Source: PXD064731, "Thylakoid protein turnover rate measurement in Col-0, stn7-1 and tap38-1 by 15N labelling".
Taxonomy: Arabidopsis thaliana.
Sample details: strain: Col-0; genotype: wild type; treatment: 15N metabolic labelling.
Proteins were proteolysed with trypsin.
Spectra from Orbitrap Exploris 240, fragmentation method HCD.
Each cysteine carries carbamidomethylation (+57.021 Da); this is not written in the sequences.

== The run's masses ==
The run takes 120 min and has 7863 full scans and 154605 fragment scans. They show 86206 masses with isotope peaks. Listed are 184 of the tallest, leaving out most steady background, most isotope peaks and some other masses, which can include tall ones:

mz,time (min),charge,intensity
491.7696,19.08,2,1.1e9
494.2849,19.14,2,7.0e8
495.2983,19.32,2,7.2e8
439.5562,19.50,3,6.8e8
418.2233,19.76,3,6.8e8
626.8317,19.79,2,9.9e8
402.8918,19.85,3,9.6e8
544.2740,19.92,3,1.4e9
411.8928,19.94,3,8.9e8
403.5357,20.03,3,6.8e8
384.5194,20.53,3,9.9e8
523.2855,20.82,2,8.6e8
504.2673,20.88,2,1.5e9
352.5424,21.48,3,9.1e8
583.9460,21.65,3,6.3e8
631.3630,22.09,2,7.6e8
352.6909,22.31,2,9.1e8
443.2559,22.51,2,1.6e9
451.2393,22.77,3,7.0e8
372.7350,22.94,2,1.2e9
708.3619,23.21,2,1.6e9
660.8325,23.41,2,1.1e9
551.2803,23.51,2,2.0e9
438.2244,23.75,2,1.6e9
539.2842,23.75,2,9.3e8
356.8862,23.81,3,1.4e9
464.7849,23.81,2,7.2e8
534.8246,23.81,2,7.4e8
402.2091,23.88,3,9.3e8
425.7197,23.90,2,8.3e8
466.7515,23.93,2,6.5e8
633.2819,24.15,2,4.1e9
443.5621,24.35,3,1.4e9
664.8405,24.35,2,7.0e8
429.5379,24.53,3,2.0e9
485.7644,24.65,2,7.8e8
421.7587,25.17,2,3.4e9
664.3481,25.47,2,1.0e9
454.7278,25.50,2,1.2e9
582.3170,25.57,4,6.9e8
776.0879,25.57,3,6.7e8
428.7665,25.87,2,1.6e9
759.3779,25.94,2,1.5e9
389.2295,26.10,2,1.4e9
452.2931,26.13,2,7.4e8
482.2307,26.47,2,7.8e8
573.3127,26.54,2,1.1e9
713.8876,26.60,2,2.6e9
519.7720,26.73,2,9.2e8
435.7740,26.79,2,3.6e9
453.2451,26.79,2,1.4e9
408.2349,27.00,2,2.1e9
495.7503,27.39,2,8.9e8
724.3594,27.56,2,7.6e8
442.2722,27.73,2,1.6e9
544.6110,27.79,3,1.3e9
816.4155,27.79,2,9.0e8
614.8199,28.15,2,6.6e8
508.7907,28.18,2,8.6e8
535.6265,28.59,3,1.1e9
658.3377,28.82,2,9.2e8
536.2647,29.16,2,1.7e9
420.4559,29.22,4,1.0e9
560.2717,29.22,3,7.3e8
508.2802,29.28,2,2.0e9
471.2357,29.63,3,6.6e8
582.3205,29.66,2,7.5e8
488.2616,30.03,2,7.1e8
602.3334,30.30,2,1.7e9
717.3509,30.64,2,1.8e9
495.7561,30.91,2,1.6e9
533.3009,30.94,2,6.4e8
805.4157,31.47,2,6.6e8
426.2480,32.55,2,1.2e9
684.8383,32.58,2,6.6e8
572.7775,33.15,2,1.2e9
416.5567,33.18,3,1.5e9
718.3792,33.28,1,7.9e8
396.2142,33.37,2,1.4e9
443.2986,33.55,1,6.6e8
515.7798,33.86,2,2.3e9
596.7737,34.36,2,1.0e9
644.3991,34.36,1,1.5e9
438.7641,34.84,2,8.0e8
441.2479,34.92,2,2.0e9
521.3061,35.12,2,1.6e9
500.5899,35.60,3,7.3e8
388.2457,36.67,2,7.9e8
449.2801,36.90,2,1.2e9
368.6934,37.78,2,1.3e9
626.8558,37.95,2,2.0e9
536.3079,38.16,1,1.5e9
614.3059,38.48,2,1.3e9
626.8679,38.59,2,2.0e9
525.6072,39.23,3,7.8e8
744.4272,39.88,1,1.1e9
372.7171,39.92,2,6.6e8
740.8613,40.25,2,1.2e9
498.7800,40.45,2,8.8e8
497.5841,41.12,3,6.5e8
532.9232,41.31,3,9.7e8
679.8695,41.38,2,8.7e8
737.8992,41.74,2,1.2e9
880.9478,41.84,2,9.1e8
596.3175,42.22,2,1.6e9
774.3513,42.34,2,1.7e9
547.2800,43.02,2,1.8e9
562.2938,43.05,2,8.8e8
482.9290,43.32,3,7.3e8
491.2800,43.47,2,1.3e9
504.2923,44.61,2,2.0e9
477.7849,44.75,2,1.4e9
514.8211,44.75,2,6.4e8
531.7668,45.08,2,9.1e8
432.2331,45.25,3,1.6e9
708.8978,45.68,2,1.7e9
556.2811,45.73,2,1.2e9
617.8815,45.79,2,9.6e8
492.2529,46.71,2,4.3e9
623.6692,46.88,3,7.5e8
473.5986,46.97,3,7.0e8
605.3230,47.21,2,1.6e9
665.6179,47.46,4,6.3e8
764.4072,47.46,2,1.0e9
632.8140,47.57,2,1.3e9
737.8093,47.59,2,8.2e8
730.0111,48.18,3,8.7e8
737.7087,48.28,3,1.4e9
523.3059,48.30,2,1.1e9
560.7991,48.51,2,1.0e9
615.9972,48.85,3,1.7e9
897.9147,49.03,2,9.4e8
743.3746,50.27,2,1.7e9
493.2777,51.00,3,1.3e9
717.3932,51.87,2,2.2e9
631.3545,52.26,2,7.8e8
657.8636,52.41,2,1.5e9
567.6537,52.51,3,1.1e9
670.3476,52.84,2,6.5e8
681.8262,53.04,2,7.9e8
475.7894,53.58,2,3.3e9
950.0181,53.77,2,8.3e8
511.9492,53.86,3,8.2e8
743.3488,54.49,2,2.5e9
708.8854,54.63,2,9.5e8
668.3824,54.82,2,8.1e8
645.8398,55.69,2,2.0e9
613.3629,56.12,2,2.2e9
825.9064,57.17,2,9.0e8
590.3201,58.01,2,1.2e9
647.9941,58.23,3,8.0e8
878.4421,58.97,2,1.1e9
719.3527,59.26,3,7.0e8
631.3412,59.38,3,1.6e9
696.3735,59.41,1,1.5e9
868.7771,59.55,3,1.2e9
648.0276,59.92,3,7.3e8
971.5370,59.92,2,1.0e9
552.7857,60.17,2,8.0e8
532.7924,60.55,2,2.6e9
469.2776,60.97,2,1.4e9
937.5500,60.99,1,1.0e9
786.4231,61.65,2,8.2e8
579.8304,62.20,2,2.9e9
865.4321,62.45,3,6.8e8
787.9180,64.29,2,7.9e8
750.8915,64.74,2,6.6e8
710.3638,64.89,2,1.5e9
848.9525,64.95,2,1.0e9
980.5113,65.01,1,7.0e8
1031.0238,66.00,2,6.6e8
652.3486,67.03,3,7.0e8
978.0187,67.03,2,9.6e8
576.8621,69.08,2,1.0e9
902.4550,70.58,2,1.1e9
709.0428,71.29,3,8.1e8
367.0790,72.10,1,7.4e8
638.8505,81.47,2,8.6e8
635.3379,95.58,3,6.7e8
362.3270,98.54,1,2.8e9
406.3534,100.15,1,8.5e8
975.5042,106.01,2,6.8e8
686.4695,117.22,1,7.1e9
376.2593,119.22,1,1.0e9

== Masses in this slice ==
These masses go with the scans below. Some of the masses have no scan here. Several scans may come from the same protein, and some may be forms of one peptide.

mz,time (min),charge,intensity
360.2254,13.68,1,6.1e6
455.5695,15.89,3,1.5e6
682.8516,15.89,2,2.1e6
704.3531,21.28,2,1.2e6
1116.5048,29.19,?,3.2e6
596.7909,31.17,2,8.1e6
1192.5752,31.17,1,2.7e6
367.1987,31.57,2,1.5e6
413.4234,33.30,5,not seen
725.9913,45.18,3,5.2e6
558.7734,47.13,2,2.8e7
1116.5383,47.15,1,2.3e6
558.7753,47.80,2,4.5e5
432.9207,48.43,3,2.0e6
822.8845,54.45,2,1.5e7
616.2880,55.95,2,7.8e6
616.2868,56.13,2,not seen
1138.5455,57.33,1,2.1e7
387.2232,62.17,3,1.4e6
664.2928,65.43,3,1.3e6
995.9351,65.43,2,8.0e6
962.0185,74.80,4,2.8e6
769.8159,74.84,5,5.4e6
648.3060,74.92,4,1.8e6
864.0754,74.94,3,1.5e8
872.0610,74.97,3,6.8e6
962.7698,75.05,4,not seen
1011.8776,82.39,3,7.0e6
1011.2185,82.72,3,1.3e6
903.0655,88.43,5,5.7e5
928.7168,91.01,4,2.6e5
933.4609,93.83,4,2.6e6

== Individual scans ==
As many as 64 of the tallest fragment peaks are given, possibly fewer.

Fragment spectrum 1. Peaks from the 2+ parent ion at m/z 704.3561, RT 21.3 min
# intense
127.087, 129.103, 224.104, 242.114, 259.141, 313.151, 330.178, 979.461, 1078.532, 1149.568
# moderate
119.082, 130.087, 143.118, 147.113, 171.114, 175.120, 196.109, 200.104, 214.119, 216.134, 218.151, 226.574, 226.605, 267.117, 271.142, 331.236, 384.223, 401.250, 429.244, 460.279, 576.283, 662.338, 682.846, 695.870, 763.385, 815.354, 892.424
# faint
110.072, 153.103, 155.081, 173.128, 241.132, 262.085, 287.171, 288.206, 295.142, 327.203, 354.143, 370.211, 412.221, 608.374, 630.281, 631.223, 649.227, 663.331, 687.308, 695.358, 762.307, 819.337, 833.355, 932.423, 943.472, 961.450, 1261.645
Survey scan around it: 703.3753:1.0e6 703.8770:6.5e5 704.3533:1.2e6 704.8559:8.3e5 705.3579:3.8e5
Rank 1: [Carbamyl]-SKAVSETSDELAK - 55% / SK[Carbamyl]AVSETSDELAK - 35%
Too few site-determining ions to place the modification firmly.
From: Chlorophyll a-b binding protein CP26, chloroplastic (LHCB5, Q9XF89)
Peaks accounted for, taking the likeliest candidate:
147.113 y1
218.151 y2
331.236 y3
460.279 y4
662.338 y6
763.385 y7
892.424 y8
979.461 y9
1078.532 y10
1149.568 y11
259.141 b2
330.178 b3
429.244 b4
129.103 y1-H2O
130.087 y1-NH3
961.450 y9-H2O
241.132 b2-H2O
242.114 b2-NH3
313.151 b3-NH3
412.221 b4-NH3
401.250 a4
143.118 AV-CO internal
171.114 AV internal

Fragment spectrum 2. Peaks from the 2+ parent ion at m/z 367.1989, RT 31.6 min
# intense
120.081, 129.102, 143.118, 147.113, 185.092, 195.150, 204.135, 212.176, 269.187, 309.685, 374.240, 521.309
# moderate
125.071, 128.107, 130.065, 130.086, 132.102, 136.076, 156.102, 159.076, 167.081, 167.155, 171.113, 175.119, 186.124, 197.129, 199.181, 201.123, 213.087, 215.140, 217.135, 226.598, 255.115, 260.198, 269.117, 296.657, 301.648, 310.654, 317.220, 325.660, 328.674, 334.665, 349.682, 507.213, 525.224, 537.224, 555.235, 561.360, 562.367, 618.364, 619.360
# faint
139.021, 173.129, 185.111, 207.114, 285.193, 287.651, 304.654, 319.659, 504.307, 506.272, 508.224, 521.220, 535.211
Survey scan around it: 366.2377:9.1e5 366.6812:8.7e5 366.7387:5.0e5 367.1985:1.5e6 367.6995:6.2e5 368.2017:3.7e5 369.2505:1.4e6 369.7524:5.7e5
Rank 1: DPFGLGK - 99%
From: Chlorophyll a-b binding protein CP26, chloroplastic (LHCB5, Q9XF89) (or a close relative)
Peaks accounted for:
147.113 y1
204.135 y2
317.220 y3
374.240 y4
521.309 y5
618.364 y6
309.685 y6(2+)
213.087 b2
129.102 y1-H2O
130.086 y1-NH3
186.124 y2-H2O
185.092 a2
120.081 imm F

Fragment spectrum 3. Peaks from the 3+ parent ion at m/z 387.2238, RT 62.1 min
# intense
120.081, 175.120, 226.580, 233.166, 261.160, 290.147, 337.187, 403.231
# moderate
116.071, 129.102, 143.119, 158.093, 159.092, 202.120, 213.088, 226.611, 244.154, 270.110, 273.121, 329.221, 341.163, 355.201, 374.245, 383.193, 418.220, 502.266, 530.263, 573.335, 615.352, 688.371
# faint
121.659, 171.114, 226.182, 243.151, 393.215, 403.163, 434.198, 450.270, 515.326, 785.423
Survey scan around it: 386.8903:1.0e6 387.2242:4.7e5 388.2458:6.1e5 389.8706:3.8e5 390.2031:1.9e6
Rank 1: IFLPDGLLDR with an M+1 precursor - 99%
From: Chlorophyll a-b binding protein CP26, chloroplastic (LHCB5, Q9XF89)
Peaks accounted for:
175.120 y1
290.147 y2
403.231 y3
202.120 y3(2+)
573.335 y5
688.371 y6
785.423 y7
393.215 y7(2+)
261.160 b2
374.245 b3
158.093 y1-NH3
273.121 y2-NH3
243.151 b2-H2O
233.166 a2
143.119 GL-CO internal
171.114 GL internal
213.088 PD internal
270.110 PDG internal
383.193 LPDG internal
120.081 imm F

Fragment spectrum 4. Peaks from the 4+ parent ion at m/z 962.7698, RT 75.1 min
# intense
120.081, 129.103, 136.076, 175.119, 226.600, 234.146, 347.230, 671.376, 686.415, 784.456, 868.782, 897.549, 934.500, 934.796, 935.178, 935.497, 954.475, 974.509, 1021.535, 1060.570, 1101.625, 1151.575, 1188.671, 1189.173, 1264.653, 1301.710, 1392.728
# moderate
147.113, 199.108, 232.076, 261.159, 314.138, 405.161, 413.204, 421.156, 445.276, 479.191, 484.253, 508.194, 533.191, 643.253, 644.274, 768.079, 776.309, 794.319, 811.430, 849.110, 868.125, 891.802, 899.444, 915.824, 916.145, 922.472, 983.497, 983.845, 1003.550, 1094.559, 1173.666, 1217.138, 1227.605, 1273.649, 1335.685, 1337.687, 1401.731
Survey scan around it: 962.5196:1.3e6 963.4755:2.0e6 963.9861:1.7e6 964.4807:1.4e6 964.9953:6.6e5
Rank 1: KPEN[Deamidated]FAKYQAFELIHARWAMLGAAGFIIPEALNK with an M+2 precursor - 65% / KPENFAKYQ[Deamidated]AFELIHARWAMLGAAGFIIPEALNK with an M+2 precursor - 20% / something unlisted - 15%
From: Chlorophyll a-b binding protein CP26, chloroplastic (LHCB5, Q9XF89)
Peaks accounted for, taking the likeliest candidate:
147.113 y1
261.159 y2
445.276 y4
671.376 y6
784.456 y7
897.549 y8
1101.625 y10
1151.575 b19(2+)
768.079 b19(3+)
1273.649 b21(2+)
1337.687 b23(2+)
1401.731 b25(2+)
934.796 b25(3+)
983.845 b26(3+)
1021.535 b27(3+)
129.103 y1-H2O
1264.653 b21-H2O(2+)
1392.728 b25-H2O(2+)
120.081 imm F
136.076 imm Y

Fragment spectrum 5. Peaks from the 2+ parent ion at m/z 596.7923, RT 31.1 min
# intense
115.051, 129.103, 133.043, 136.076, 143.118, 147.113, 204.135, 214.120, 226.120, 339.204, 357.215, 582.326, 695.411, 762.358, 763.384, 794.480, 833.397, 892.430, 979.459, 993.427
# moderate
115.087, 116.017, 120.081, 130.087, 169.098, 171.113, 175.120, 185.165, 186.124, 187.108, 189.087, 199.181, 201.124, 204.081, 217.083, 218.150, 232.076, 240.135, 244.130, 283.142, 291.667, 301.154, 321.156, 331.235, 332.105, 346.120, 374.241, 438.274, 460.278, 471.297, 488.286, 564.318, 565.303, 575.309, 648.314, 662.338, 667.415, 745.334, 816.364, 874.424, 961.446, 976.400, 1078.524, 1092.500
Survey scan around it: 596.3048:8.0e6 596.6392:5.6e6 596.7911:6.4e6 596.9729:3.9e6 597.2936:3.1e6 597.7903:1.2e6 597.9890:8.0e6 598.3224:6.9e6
Rank 1: [Carbamyl]-AVSETSDELAK - 85% / something unlisted - 15%
From: Chlorophyll a-b binding protein CP26, chloroplastic (LHCB5, Q9XF89)
Peaks accounted for:
147.113 y1
218.150 y2
331.235 y3
460.278 y4
575.309 y5
662.338 y6
763.384 y7
892.430 y8
979.459 y9
1078.524 y10
115.051 b1
214.120 b2
301.154 b3
129.103 y1-H2O
130.087 y1-NH3
201.124 y2-NH3
874.424 y8-H2O
961.446 y9-H2O
283.142 b3-H2O
186.124 a2

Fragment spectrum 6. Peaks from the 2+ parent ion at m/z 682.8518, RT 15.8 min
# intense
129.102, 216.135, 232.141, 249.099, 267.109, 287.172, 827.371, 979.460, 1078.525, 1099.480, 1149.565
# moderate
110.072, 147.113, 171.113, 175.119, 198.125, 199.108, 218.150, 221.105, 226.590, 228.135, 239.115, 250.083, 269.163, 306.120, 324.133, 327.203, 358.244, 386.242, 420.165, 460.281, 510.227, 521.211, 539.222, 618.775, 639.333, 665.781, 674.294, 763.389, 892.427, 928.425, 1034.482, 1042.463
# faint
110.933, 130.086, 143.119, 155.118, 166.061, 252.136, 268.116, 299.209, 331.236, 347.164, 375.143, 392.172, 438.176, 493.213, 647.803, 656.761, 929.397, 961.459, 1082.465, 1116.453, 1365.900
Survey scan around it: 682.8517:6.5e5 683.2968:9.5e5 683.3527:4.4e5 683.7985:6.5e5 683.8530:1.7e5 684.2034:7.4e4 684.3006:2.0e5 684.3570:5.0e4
Against scan 5, this peptide measures about 172.12 Da heavier. Shared peaks include scan 5's y1, y2, y3, y4, y7, y8, y9 and y10. Moved by the same mass: scan 5's b1 to 287.172 (b3 here), b2 to 386.242 (b4 here).
Rank 1: SKAVSETSDELAK - 99%
From: Chlorophyll a-b binding protein CP26, chloroplastic (LHCB5, Q9XF89)
Peaks accounted for:
147.113 y1
218.150 y2
331.236 y3
460.281 y4
763.389 y7
892.427 y8
979.460 y9
1078.525 y10
1149.565 y11
639.333 y12(2+)
216.135 b2
287.172 b3
386.242 b4
129.102 y1-H2O
130.086 y1-NH3
961.459 y9-H2O
198.125 b2-H2O
199.108 b2-NH3
269.163 b3-H2O
358.244 a4
299.209 KAV internal

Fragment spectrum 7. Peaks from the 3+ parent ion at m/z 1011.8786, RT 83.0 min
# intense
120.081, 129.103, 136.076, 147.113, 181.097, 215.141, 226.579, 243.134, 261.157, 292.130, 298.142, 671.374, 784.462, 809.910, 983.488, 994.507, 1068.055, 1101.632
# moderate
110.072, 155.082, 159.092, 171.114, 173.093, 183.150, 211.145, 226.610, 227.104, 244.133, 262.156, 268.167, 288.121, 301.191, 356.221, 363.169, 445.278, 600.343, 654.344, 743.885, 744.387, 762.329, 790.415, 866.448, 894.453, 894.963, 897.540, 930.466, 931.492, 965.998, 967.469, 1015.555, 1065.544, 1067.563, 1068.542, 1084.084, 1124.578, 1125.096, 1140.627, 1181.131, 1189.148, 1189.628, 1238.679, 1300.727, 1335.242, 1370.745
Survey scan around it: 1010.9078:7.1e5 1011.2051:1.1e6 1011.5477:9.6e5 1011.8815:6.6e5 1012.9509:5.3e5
Rank 1: YQAFELIHARWAMLGAAGFIIPEALNK with an M+3 precursor - 55% / YQ[Deamidated]AFELIHARWAMLGAAGFIIPEALNK with an M+2 precursor - 35%
Deamidation and a 13C precursor both add about 1 Da.
From: Chlorophyll a-b binding protein CP26, chloroplastic (LHCB5, Q9XF89)
Peaks accounted for, taking the likeliest candidate:
147.113 y1
261.157 y2
445.278 y4
671.374 y6
784.462 y7
897.540 y8
1101.632 y10
1300.727 y13
292.130 b2
363.169 b3
743.885 b12(2+)
894.453 b15(2+)
129.103 y1-H2O
244.133 y2-NH3
654.344 y6-NH3
298.142 PEA internal
356.221 ELI internal
110.072 imm H
120.081 imm F
136.076 imm Y
159.092 imm W
744.387 b12(2+)+i

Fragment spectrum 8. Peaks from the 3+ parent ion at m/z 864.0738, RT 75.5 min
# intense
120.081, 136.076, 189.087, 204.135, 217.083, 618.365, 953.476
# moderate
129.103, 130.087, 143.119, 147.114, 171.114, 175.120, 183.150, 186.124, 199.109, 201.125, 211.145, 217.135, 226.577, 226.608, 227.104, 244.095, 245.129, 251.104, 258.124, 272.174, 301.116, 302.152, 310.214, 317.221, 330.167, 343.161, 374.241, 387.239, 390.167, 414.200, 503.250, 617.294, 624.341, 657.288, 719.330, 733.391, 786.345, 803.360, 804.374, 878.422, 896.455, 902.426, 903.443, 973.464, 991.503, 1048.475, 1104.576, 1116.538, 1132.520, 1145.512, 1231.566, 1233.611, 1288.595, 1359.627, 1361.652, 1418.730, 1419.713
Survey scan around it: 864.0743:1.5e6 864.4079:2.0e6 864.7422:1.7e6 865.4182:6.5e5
Relative to scan 2, the neutral mass is about 1856.82 Da heavier. The peaks in common include that scan's y1, y2, y3, y4 and y6.
Rank 1: SEIPEYLNGEVAGDYGYDPFGLGK - 99%
From: Chlorophyll a-b binding protein CP26, chloroplastic (LHCB5, Q9XF89)
Peaks accounted for:
147.114 y1
204.135 y2
317.221 y3
374.241 y4
618.365 y6
733.391 y7
896.455 y8
953.476 y9
1116.538 y10
1288.595 y12
217.083 b2
330.167 b3
719.330 b6
1132.520 b10
129.103 y1-H2O
130.087 y1-NH3
186.124 y2-H2O
189.087 a2
143.119 VA-CO internal
171.114 VA internal
183.150 IP-CO internal
199.109 PE-CO internal
211.145 IP internal
217.135 PF-CO internal
227.104 PE internal
244.095 AGD internal
245.129 PF internal
301.116 NGE internal
302.152 PFG internal
343.161 VAGD internal
390.167 PEY internal
414.200 LNGE internal
503.250 IPEY internal
617.294 PEYLN internal
120.081 imm F
136.076 imm Y

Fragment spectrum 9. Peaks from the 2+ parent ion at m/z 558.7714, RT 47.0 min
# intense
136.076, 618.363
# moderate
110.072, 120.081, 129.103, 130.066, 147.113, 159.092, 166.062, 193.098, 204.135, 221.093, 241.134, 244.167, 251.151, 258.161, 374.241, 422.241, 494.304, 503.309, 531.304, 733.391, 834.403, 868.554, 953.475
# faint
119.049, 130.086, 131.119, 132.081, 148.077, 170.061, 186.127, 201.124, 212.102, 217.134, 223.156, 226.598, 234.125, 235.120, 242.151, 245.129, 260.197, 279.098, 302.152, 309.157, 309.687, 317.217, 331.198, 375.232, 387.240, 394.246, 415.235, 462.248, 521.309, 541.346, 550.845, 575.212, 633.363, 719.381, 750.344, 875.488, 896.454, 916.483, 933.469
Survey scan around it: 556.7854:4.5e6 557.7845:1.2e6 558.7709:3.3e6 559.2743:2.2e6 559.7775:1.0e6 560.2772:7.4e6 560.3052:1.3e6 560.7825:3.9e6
Relative to scan 2, this peptide measures about 383.14 Da heavier. The peaks in common include that scan's y1, y2, y3, y4, y5, y6 and y6(2+).
Rank 1: YGYDPFGLGK - 99%
From: Chlorophyll a-b binding protein CP26, chloroplastic (LHCB5, Q9XF89)
Peaks accounted for:
147.113 y1
204.135 y2
317.217 y3
374.241 y4
521.309 y5
618.363 y6
309.687 y6(2+)
733.391 y7
896.454 y8
953.475 y9
221.093 b2
129.103 y1-H2O
130.086 y1-NH3
193.098 a2
217.134 PF-CO internal
245.129 PF internal
279.098 YD internal
302.152 PFG internal
415.235 PFGL internal
120.081 imm F
136.076 imm Y

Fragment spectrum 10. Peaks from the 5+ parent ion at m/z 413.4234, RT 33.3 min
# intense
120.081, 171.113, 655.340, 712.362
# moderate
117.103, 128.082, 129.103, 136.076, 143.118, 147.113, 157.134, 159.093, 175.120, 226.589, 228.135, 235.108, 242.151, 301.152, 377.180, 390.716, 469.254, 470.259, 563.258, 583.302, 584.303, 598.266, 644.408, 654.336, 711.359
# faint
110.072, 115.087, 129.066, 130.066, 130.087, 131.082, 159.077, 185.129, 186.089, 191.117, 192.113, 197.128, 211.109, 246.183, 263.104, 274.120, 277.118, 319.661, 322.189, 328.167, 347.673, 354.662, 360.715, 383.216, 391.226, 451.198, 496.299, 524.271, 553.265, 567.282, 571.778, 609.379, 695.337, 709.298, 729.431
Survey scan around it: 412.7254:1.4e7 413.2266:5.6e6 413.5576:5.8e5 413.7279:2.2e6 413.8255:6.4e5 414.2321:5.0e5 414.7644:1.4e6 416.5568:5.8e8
Rank 1: unidentified

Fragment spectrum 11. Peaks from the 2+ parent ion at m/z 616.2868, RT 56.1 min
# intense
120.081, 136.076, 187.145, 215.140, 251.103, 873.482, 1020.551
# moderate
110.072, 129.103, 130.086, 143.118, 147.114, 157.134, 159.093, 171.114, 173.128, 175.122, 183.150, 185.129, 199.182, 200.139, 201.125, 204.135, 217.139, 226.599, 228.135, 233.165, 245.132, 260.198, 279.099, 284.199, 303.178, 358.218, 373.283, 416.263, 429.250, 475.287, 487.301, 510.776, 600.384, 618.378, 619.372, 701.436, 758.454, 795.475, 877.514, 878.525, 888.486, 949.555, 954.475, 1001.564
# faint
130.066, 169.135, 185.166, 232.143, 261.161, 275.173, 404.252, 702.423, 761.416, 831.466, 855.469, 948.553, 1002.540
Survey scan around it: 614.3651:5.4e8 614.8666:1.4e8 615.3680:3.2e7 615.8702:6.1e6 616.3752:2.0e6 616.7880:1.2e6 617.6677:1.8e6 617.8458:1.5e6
Rank 1: DYGYDPFGLGK - 50% / something unlisted - 50%
From: Chlorophyll a-b binding protein CP26, chloroplastic (LHCB5, Q9XF89), if the peptide is right
Peaks accounted for:
147.114 y1
204.135 y2
261.161 y5(2+)
279.099 b2
129.103 y1-H2O
130.086 y1-NH3
251.103 a2
228.135 GLG internal
120.081 imm F
136.076 imm Y

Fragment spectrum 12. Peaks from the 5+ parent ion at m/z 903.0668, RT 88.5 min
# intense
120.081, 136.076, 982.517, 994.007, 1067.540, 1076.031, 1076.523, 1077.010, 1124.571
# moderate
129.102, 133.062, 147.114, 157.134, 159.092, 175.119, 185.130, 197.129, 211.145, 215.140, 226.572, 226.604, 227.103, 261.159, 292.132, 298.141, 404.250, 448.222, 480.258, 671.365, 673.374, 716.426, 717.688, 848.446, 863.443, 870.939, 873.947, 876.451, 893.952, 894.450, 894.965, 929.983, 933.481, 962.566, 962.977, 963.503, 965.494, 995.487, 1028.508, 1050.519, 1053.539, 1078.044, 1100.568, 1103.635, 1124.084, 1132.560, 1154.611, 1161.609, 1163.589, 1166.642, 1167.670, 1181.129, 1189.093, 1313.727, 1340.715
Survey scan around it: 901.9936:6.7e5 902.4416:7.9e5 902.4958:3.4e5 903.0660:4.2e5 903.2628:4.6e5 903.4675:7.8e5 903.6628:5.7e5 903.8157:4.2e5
Rank 1: YQAFELIHARWAMLGAAGFIIPEALNKYGANCGPEAVWFK with an M+1 precursor - 90%
From: Chlorophyll a-b binding protein CP26, chloroplastic (LHCB5, Q9XF89)
Peaks accounted for:
147.114 y1
480.258 y3
876.451 y7
933.481 y8
962.977 y17(2+)
1076.031 y19(2+)
717.688 y19(3+)
1132.560 y20(2+)
1189.093 y21(2+)
292.132 b2
894.450 b15(2+)
929.983 b16(2+)
965.494 b17(2+)
994.007 b18(2+)
1067.540 b19(2+)
1124.084 b20(2+)
129.102 y1-H2O
157.134 AL-CO internal
185.130 AL internal
211.145 IP internal
227.103 PE internal
261.159 FI internal
298.141 PEA internal
120.081 imm F
136.076 imm Y
159.092 imm W
1076.523 y19(2+)+i

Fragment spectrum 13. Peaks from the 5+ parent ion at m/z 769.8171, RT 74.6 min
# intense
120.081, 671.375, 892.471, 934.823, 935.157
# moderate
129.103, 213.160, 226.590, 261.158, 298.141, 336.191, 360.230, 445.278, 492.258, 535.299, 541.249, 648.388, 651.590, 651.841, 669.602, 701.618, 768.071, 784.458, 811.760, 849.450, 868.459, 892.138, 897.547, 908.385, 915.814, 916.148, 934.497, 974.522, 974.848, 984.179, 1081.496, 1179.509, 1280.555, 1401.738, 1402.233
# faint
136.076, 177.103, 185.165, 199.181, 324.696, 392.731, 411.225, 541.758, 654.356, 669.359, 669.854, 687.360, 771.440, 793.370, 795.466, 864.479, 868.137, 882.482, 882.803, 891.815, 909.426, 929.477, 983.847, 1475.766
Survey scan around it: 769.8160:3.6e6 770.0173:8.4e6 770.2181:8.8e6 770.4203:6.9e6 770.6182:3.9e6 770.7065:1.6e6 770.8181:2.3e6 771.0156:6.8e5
Rank 1: KPENFAKYQAFELIHARWAMLGAAGFIIPEALNK - 60% / something unlisted - 40%
From: Chlorophyll a-b binding protein CP26, chloroplastic (LHCB5, Q9XF89), if the peptide is right
Peaks accounted for:
261.158 y2
445.278 y4
671.375 y6
336.191 y6(2+)
784.458 y7
392.731 y7(2+)
897.547 y8
934.497 b25(3+)
129.103 y1-H2O
654.356 y6-NH3
892.471 y17-H2O(2+)
298.141 PEA internal
411.225 IPEA internal
120.081 imm F
136.076 imm Y

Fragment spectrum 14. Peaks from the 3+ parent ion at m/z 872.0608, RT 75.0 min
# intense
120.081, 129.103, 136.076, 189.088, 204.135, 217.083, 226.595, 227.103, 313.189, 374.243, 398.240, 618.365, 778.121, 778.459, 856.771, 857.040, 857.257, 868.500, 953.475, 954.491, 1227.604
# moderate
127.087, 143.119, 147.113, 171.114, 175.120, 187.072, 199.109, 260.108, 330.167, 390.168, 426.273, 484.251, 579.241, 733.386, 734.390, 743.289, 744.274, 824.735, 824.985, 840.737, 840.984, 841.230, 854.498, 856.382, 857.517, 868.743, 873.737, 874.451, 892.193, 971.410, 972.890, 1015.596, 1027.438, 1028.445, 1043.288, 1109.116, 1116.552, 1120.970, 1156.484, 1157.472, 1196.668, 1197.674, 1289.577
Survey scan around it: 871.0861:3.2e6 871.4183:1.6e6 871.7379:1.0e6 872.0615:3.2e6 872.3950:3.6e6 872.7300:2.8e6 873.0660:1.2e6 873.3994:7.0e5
Relative to scan 8, the neutral mass is about 23.96 Da heavier. Recurring here: that scan's b3, y1, y2, y4, y6, y7, y9 and y10. Moved by the same mass: scan 8's b6 to 743.289, b10 to 1156.484.
Rank 1: SEIPEYLNGEVAGDYGYDPFGLGK with an aluminium ion in place of three protons (+23.958 Da); the site is not settled - 90%
From: Chlorophyll a-b binding protein CP26, chloroplastic (LHCB5, Q9XF89)
Peaks accounted for:
147.113 y1
204.135 y2
374.243 y4
618.365 y6
733.386 y7
953.475 y9
1116.552 y10
217.083 b2
330.167 b3
743.289 b6
856.382 b7
1027.438 b9
1156.484 b10
129.103 y1-H2O
189.088 a2
120.081 imm F
136.076 imm Y

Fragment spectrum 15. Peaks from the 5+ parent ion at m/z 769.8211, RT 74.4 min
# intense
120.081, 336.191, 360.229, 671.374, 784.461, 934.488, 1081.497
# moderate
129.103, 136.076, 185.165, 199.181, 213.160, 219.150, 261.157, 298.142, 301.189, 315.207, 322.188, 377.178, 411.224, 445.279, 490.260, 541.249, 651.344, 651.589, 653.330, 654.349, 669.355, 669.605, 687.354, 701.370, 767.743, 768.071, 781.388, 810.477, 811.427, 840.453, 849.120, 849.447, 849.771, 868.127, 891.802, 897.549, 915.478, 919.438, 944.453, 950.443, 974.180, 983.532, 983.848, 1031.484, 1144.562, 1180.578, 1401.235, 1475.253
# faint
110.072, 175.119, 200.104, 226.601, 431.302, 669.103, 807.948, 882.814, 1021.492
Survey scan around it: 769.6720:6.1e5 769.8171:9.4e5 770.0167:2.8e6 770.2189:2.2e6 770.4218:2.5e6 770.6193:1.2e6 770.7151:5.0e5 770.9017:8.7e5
Rank 1: KPENFAKYQAFELIHARWAMLGAAGFIIPEALNK - 90%
From: Chlorophyll a-b binding protein CP26, chloroplastic (LHCB5, Q9XF89)
Peaks accounted for:
261.157 y2
445.279 y4
671.374 y6
336.191 y6(2+)
784.461 y7
897.549 y8
687.354 b6
840.453 b14(2+)
767.743 b19(3+)
811.427 b20(3+)
849.120 b21(3+)
868.127 b22(3+)
891.802 b23(3+)
915.478 b24(3+)
1401.235 b25(2+)
934.488 b25(3+)
983.532 b26(3+)
129.103 y1-H2O
654.349 y6-NH3
200.104 QA internal
298.142 PEA internal
322.188 IHA internal
411.224 IPEA internal
110.072 imm H
120.081 imm F
136.076 imm Y
768.071 b19(3+)+i
849.447 b21(3+)+i

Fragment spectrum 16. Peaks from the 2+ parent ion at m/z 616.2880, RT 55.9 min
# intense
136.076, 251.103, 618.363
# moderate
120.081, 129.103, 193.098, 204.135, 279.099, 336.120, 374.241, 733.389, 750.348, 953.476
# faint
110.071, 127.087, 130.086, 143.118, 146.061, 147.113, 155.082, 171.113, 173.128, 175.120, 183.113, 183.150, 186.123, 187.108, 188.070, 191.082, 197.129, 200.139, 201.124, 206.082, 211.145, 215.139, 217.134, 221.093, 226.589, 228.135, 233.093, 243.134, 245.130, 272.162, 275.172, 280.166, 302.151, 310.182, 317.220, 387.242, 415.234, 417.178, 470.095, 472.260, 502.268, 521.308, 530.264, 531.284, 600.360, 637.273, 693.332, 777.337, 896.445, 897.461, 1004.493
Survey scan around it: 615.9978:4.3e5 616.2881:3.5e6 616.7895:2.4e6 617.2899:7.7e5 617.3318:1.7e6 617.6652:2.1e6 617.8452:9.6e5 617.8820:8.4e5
Against scan 9, this peptide measures about 115.03 Da heavier. Recurring here: that scan's y2, y3, y4, y5, y6, y7, y8 and y9. Moved by the same mass: scan 9's b2 to 336.120 (b3 here).
Rank 1: DYGYDPFGLGK - 99%
From: Chlorophyll a-b binding protein CP26, chloroplastic (LHCB5, Q9XF89)
Peaks accounted for:
147.113 y1
204.135 y2
317.220 y3
374.241 y4
521.308 y5
618.363 y6
733.389 y7
896.445 y8
953.476 y9
279.099 b2
336.120 b3
129.103 y1-H2O
130.086 y1-NH3
186.123 y2-H2O
187.108 y2-NH3
251.103 a2
143.118 GL-CO internal
171.113 GL internal
193.098 YG-CO internal
217.134 PF-CO internal
221.093 YG internal
228.135 GLG internal
245.130 PF internal
302.151 PFG internal
415.234 PFGL internal
417.178 DPFG internal
472.260 PFGLG internal
120.081 imm F
136.076 imm Y

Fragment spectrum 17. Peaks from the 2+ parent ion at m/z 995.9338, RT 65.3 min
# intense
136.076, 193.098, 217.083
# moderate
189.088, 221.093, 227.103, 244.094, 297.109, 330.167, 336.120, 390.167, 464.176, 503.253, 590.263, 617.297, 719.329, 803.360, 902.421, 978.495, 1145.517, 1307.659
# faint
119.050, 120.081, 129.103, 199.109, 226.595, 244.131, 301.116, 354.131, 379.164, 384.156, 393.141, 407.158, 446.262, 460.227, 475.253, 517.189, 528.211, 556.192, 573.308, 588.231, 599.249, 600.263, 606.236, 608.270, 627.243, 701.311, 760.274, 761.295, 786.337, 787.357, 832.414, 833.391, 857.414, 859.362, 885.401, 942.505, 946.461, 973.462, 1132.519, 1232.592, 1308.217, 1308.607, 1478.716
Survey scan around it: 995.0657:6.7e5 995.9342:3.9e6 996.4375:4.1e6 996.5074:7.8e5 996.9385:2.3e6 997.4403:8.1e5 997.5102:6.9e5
Against scan 8, this peptide measures about 599.35 Da lighter. Recurring here: that scan's b2, b3, b6 and b10. Moved by the same mass: that scan's y8 to 297.109 (y2 here), y9 to 354.131 (y3 here), y10 to 517.189 (y4 here).
Rank 1: SEIPEYLNGEVAGDYGYD - 99%
From: Chlorophyll a-b binding protein CP26, chloroplastic (LHCB5, Q9XF89)
Peaks accounted for:
297.109 y2
354.131 y3
517.189 y4
760.274 y7
859.362 y8
217.083 b2
330.167 b3
719.329 b6
832.414 b7
946.461 b8
1132.519 b10
336.120 y3-H2O
701.311 b6-H2O
189.088 a2
193.098 YG-CO internal
199.109 PE-CO internal
221.093 YG internal
227.103 PE internal
244.094 AGD internal
301.116 NGE internal
384.156 YGY internal
390.167 PEY internal
393.141 GDYG internal
407.158 AGDY internal
503.253 IPEY internal
617.297 PEYLN internal
136.076 imm Y

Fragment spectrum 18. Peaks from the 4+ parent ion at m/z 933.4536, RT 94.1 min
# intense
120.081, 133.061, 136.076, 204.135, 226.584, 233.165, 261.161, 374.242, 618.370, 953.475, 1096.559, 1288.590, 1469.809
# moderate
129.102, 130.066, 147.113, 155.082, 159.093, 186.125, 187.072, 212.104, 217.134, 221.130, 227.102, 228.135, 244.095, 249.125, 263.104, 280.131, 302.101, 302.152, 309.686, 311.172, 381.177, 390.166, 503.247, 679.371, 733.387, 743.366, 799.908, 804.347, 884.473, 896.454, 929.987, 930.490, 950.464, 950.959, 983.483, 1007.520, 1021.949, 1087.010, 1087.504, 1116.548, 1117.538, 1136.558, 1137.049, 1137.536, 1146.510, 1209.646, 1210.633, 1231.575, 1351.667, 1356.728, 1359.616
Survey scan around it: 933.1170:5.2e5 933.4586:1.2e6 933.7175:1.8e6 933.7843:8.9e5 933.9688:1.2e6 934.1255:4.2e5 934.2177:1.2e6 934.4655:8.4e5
Against scan 8, the neutral mass is about 1140.59 Da heavier. Recurring here: that scan's y1, y2, y6, y7, y8, y9, y10 and y12.
Rank 1: IFLPDGLLDRSEIPEYLN[Deamidated]GEVAGDYGYDPFGLGK - 75% / IFLPDGLLDRSEIPEYLNGEVAGDYGYDPFGLGK with an M+1 precursor - 10% / something unlisted - 15%
Deamidation and a 13C precursor both add about 1 Da.
From: Chlorophyll a-b binding protein CP26, chloroplastic (LHCB5, Q9XF89), if the peptide is right
Peaks accounted for, taking the likeliest candidate:
147.113 y1
204.135 y2
618.370 y6
309.686 y6(2+)
733.387 y7
896.454 y8
953.475 y9
1116.548 y10
1231.575 y11
1288.590 y12
1359.616 y13
1087.504 y30(3+)
261.161 b2
374.242 b3
1356.728 b12
1469.809 b13
929.987 b16(2+)
1137.049 b20(2+)
129.102 y1-H2O
186.125 y2-H2O
1209.646 b11-H2O
1210.633 b11-NH3
233.165 a2
187.072 GE internal
227.102 PE internal
228.135 VAG internal
244.095 AGD internal
302.101 N[Deamidated]GE internal
302.152 PFG internal
390.166 PEY internal
120.081 imm F
136.076 imm Y
930.490 b16(2+)+i

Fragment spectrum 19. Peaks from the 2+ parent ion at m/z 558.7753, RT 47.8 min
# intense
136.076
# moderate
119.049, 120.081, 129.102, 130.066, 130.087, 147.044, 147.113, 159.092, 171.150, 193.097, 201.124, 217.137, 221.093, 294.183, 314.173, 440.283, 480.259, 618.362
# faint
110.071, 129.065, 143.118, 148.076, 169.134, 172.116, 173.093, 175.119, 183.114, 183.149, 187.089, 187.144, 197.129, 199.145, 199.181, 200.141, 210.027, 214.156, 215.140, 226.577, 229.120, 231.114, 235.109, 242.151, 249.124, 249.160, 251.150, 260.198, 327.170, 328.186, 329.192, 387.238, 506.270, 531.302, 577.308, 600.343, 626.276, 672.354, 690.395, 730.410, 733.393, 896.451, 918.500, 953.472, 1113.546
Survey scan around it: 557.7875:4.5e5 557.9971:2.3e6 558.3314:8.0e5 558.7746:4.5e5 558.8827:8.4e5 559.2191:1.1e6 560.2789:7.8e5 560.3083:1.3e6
Same precursor as scan 9. Shared peaks include scan 9's b2, y1, y6, y7, y8 and y9.
Rank 1: YGYDPFGLGK - 98%
From: Chlorophyll a-b binding protein CP26, chloroplastic (LHCB5, Q9XF89)
Peaks accounted for:
147.113 y1
618.362 y6
733.393 y7
896.451 y8
953.472 y9
221.093 b2
129.102 y1-H2O
130.087 y1-NH3
193.097 a2
120.081 imm F
136.076 imm Y

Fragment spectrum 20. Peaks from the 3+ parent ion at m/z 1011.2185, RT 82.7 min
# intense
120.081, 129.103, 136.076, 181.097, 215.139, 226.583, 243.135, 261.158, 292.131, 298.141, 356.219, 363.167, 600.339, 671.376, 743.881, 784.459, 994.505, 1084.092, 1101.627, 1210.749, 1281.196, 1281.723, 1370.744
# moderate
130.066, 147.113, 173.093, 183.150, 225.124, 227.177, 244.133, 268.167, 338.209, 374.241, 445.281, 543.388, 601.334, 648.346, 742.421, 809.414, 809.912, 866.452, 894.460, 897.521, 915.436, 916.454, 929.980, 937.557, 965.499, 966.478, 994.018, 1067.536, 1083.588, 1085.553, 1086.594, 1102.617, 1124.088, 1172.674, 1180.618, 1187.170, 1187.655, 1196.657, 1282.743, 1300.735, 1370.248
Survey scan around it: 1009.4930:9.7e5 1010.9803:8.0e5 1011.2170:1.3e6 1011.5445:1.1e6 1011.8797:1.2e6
Rank 1: YQAFELIHARWAMLGAAGFIIPEALNK with an M+1 precursor - 99%
From: Chlorophyll a-b binding protein CP26, chloroplastic (LHCB5, Q9XF89)
Peaks accounted for:
147.113 y1
261.158 y2
374.241 y3
445.281 y4
671.376 y6
784.459 y7
1101.627 y10
1172.674 y11
1300.735 y13
1083.588 y20(2+)
1196.657 y22(2+)
1370.248 y25(2+)
292.131 b2
363.167 b3
743.881 b12(2+)
809.414 b13(2+)
894.460 b15(2+)
929.980 b16(2+)
965.499 b17(2+)
994.018 b18(2+)
1067.536 b19(2+)
1124.088 b20(2+)
1180.618 b21(2+)
129.103 y1-H2O
244.133 y2-NH3
1187.655 y22-H2O(2+)
215.139 EL-CO internal
225.124 EL-H2O internal
227.177 LI internal
243.135 EL internal
298.141 PEA internal
338.209 ELI-H2O internal
356.219 ELI internal
120.081 imm F
136.076 imm Y
809.912 b13(2+)+i
1084.092 y20(2+)+i
1370.744 y25(2+)+i

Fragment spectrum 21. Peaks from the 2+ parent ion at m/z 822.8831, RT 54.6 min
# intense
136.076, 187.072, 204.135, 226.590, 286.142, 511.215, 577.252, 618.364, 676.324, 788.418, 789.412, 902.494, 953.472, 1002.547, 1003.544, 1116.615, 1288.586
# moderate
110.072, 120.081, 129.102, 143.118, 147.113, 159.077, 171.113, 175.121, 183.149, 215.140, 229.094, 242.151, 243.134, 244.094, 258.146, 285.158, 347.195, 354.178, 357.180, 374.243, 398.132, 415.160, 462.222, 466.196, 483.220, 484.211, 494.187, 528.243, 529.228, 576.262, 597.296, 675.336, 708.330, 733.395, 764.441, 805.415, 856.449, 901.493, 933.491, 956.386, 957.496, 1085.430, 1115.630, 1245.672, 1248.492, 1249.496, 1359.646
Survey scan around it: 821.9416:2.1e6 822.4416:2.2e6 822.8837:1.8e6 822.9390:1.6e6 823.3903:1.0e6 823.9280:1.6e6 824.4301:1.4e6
Compared with scan 16, the neutral mass is about 413.19 Da heavier. Recurring here: that scan's y1, y2, y4, y6, y7 and y9.
Rank 1: GEVAGDYGYDPFGLGK - 99%
From: Chlorophyll a-b binding protein CP26, chloroplastic (LHCB5, Q9XF89)
Peaks accounted for:
147.113 y1
204.135 y2
374.243 y4
618.364 y6
733.395 y7
953.472 y9
1288.586 y12
1359.646 y13
187.072 b2
286.142 b3
357.180 b4
529.228 b6
129.102 y1-H2O
511.215 b6-H2O
159.077 a2
258.146 a3
244.094 AGD internal
120.081 imm F
136.076 imm Y

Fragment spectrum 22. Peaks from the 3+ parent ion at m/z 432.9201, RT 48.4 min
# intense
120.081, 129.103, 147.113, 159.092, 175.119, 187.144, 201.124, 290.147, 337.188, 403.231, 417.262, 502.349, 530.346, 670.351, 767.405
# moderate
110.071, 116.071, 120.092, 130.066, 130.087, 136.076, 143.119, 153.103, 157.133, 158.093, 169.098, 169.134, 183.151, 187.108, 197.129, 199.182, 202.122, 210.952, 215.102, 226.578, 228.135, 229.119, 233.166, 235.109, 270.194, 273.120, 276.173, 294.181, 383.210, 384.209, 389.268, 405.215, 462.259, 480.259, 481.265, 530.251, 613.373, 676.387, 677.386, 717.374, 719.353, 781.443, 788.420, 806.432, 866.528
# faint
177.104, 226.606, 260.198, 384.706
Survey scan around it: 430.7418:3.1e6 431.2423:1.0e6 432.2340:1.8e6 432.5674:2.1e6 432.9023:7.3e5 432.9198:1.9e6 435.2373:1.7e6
Rank 1: RIFLPD[Dehydrated]GLLDR - 85% / something unlisted - 15%
From: Chlorophyll a-b binding protein CP26, chloroplastic (LHCB5, Q9XF89)
Peaks accounted for:
175.119 y1
290.147 y2
403.231 y3
202.122 y3(2+)
670.351 y6
767.405 y7
384.209 y7(2+)
270.194 b2
417.262 b3
530.346 b4
781.443 b7
158.093 y1-NH3
273.120 y2-NH3
389.268 a3
502.349 a4
201.124 LD-CO internal
229.119 LD internal
120.081 imm F

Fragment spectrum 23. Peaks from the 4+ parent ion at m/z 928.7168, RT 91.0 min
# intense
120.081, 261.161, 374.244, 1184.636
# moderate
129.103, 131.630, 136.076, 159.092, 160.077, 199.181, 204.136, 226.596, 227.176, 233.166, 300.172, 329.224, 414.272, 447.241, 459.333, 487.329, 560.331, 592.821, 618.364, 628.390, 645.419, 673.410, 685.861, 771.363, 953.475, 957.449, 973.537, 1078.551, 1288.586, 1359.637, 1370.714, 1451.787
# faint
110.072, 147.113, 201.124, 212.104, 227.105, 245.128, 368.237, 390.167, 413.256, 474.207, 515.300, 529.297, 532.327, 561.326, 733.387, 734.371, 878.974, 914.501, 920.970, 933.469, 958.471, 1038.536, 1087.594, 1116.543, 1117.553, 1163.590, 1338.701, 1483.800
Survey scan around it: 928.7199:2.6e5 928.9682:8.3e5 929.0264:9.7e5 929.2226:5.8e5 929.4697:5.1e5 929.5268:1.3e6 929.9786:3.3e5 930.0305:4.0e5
Rank 1: IFLPDGLLD[Dehydrated]RSEIPEYLNGEVAGDYGYDPFGLGK - 15% / IFLPD[Dehydrated]GLLDRSEIPEYLNGEVAGDYGYDPFGLGK - 15% / something unlisted - 70%
Too few site-determining ions to place the modification firmly.
From: Chlorophyll a-b binding protein CP26, chloroplastic (LHCB5, Q9XF89), if the peptide is right
Peaks accounted for, taking the likeliest candidate:
147.113 y1
204.136 y2
618.364 y6
733.387 y7
953.475 y9
1116.543 y10
1288.586 y12
1359.637 y13
261.161 b2
374.244 b3
1338.701 b12
1451.787 b13
920.970 b16(2+)
129.103 y1-H2O
233.166 a2
390.167 PEY internal
120.081 imm F
136.076 imm Y
1117.553 y10+i

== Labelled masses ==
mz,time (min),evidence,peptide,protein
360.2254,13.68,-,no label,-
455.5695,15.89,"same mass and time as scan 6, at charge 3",SKAVSETSDELAK,LHCB5
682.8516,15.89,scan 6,SKAVSETSDELAK,LHCB5
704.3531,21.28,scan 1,[Carbamyl]-SKAVSETSDELAK (site uncertain),LHCB5
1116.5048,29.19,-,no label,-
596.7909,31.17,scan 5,[Carbamyl]-AVSETSDELAK,LHCB5
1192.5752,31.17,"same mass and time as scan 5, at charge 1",[Carbamyl]-AVSETSDELAK,LHCB5
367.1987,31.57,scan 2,DPFGLGK,LHCB5 (or a close relative)
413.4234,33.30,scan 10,no label,-
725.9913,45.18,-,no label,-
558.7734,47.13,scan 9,YGYDPFGLGK,LHCB5
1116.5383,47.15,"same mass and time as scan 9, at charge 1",YGYDPFGLGK,LHCB5
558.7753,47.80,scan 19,YGYDPFGLGK,LHCB5
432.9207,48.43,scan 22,RIFLPD[Dehydrated]GLLDR,LHCB5
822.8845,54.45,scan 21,GEVAGDYGYDPFGLGK,LHCB5
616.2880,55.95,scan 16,DYGYDPFGLGK,LHCB5
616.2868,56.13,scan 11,DYGYDPFGLGK (only a guess),"LHCB5, if the peptide is right"
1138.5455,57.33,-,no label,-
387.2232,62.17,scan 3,IFLPDGLLDR with an M+1 precursor,LHCB5
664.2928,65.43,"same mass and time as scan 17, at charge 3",SEIPEYLNGEVAGDYGYD,LHCB5
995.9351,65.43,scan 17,SEIPEYLNGEVAGDYGYD,LHCB5
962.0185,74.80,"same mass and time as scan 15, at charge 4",KPENFAKYQAFELIHARWAMLGAAGFIIPEALNK,LHCB5
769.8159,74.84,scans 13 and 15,KPENFAKYQAFELIHARWAMLGAAGFIIPEALNK,LHCB5
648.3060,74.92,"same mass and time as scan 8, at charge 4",SEIPEYLNGEVAGDYGYDPFGLGK,LHCB5
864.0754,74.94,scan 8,SEIPEYLNGEVAGDYGYDPFGLGK,LHCB5
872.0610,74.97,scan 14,SEIPEYLNGEVAGDYGYDPFGLGK with an aluminium ion in place of three protons (+23.958 Da); the site is not settled,LHCB5
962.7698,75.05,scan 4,KPEN[Deamidated]FAKYQAFELIHARWAMLGAAGFIIPEALNK with an M+2 precursor (uncertain),LHCB5
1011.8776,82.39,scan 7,YQAFELIHARWAMLGAAGFIIPEALNK with an M+3 precursor (uncertain),LHCB5
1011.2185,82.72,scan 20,YQAFELIHARWAMLGAAGFIIPEALNK with an M+1 precursor,LHCB5
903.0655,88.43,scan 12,YQAFELIHARWAMLGAAGFIIPEALNKYGANCGPEAVWFK with an M+1 precursor,LHCB5
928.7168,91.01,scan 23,IFLPDGLLD[Dehydrated]RSEIPEYLNGEVAGDYGYDPFGLGK (only a guess),"LHCB5, if the peptide is right"
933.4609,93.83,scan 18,IFLPDGLLDRSEIPEYLN[Deamidated]GEVAGDYGYDPFGLGK (uncertain),"LHCB5, if the peptide is right"

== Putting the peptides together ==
- Scans 1, 2, 3, 4, 5, 6, 7, 8, 9, 12, 14, 15, 16, 17, 19, 20, 21 and 22: 13 peptides of Chlorophyll a-b binding protein CP26, chloroplastic (LHCB5, Q9XF89). These scans cover residues 49-61 and 68-149 of its 280 residues. 1 of the peptides could also come from a close relative. Scans 11, 13, 18 and 23 may belong here too.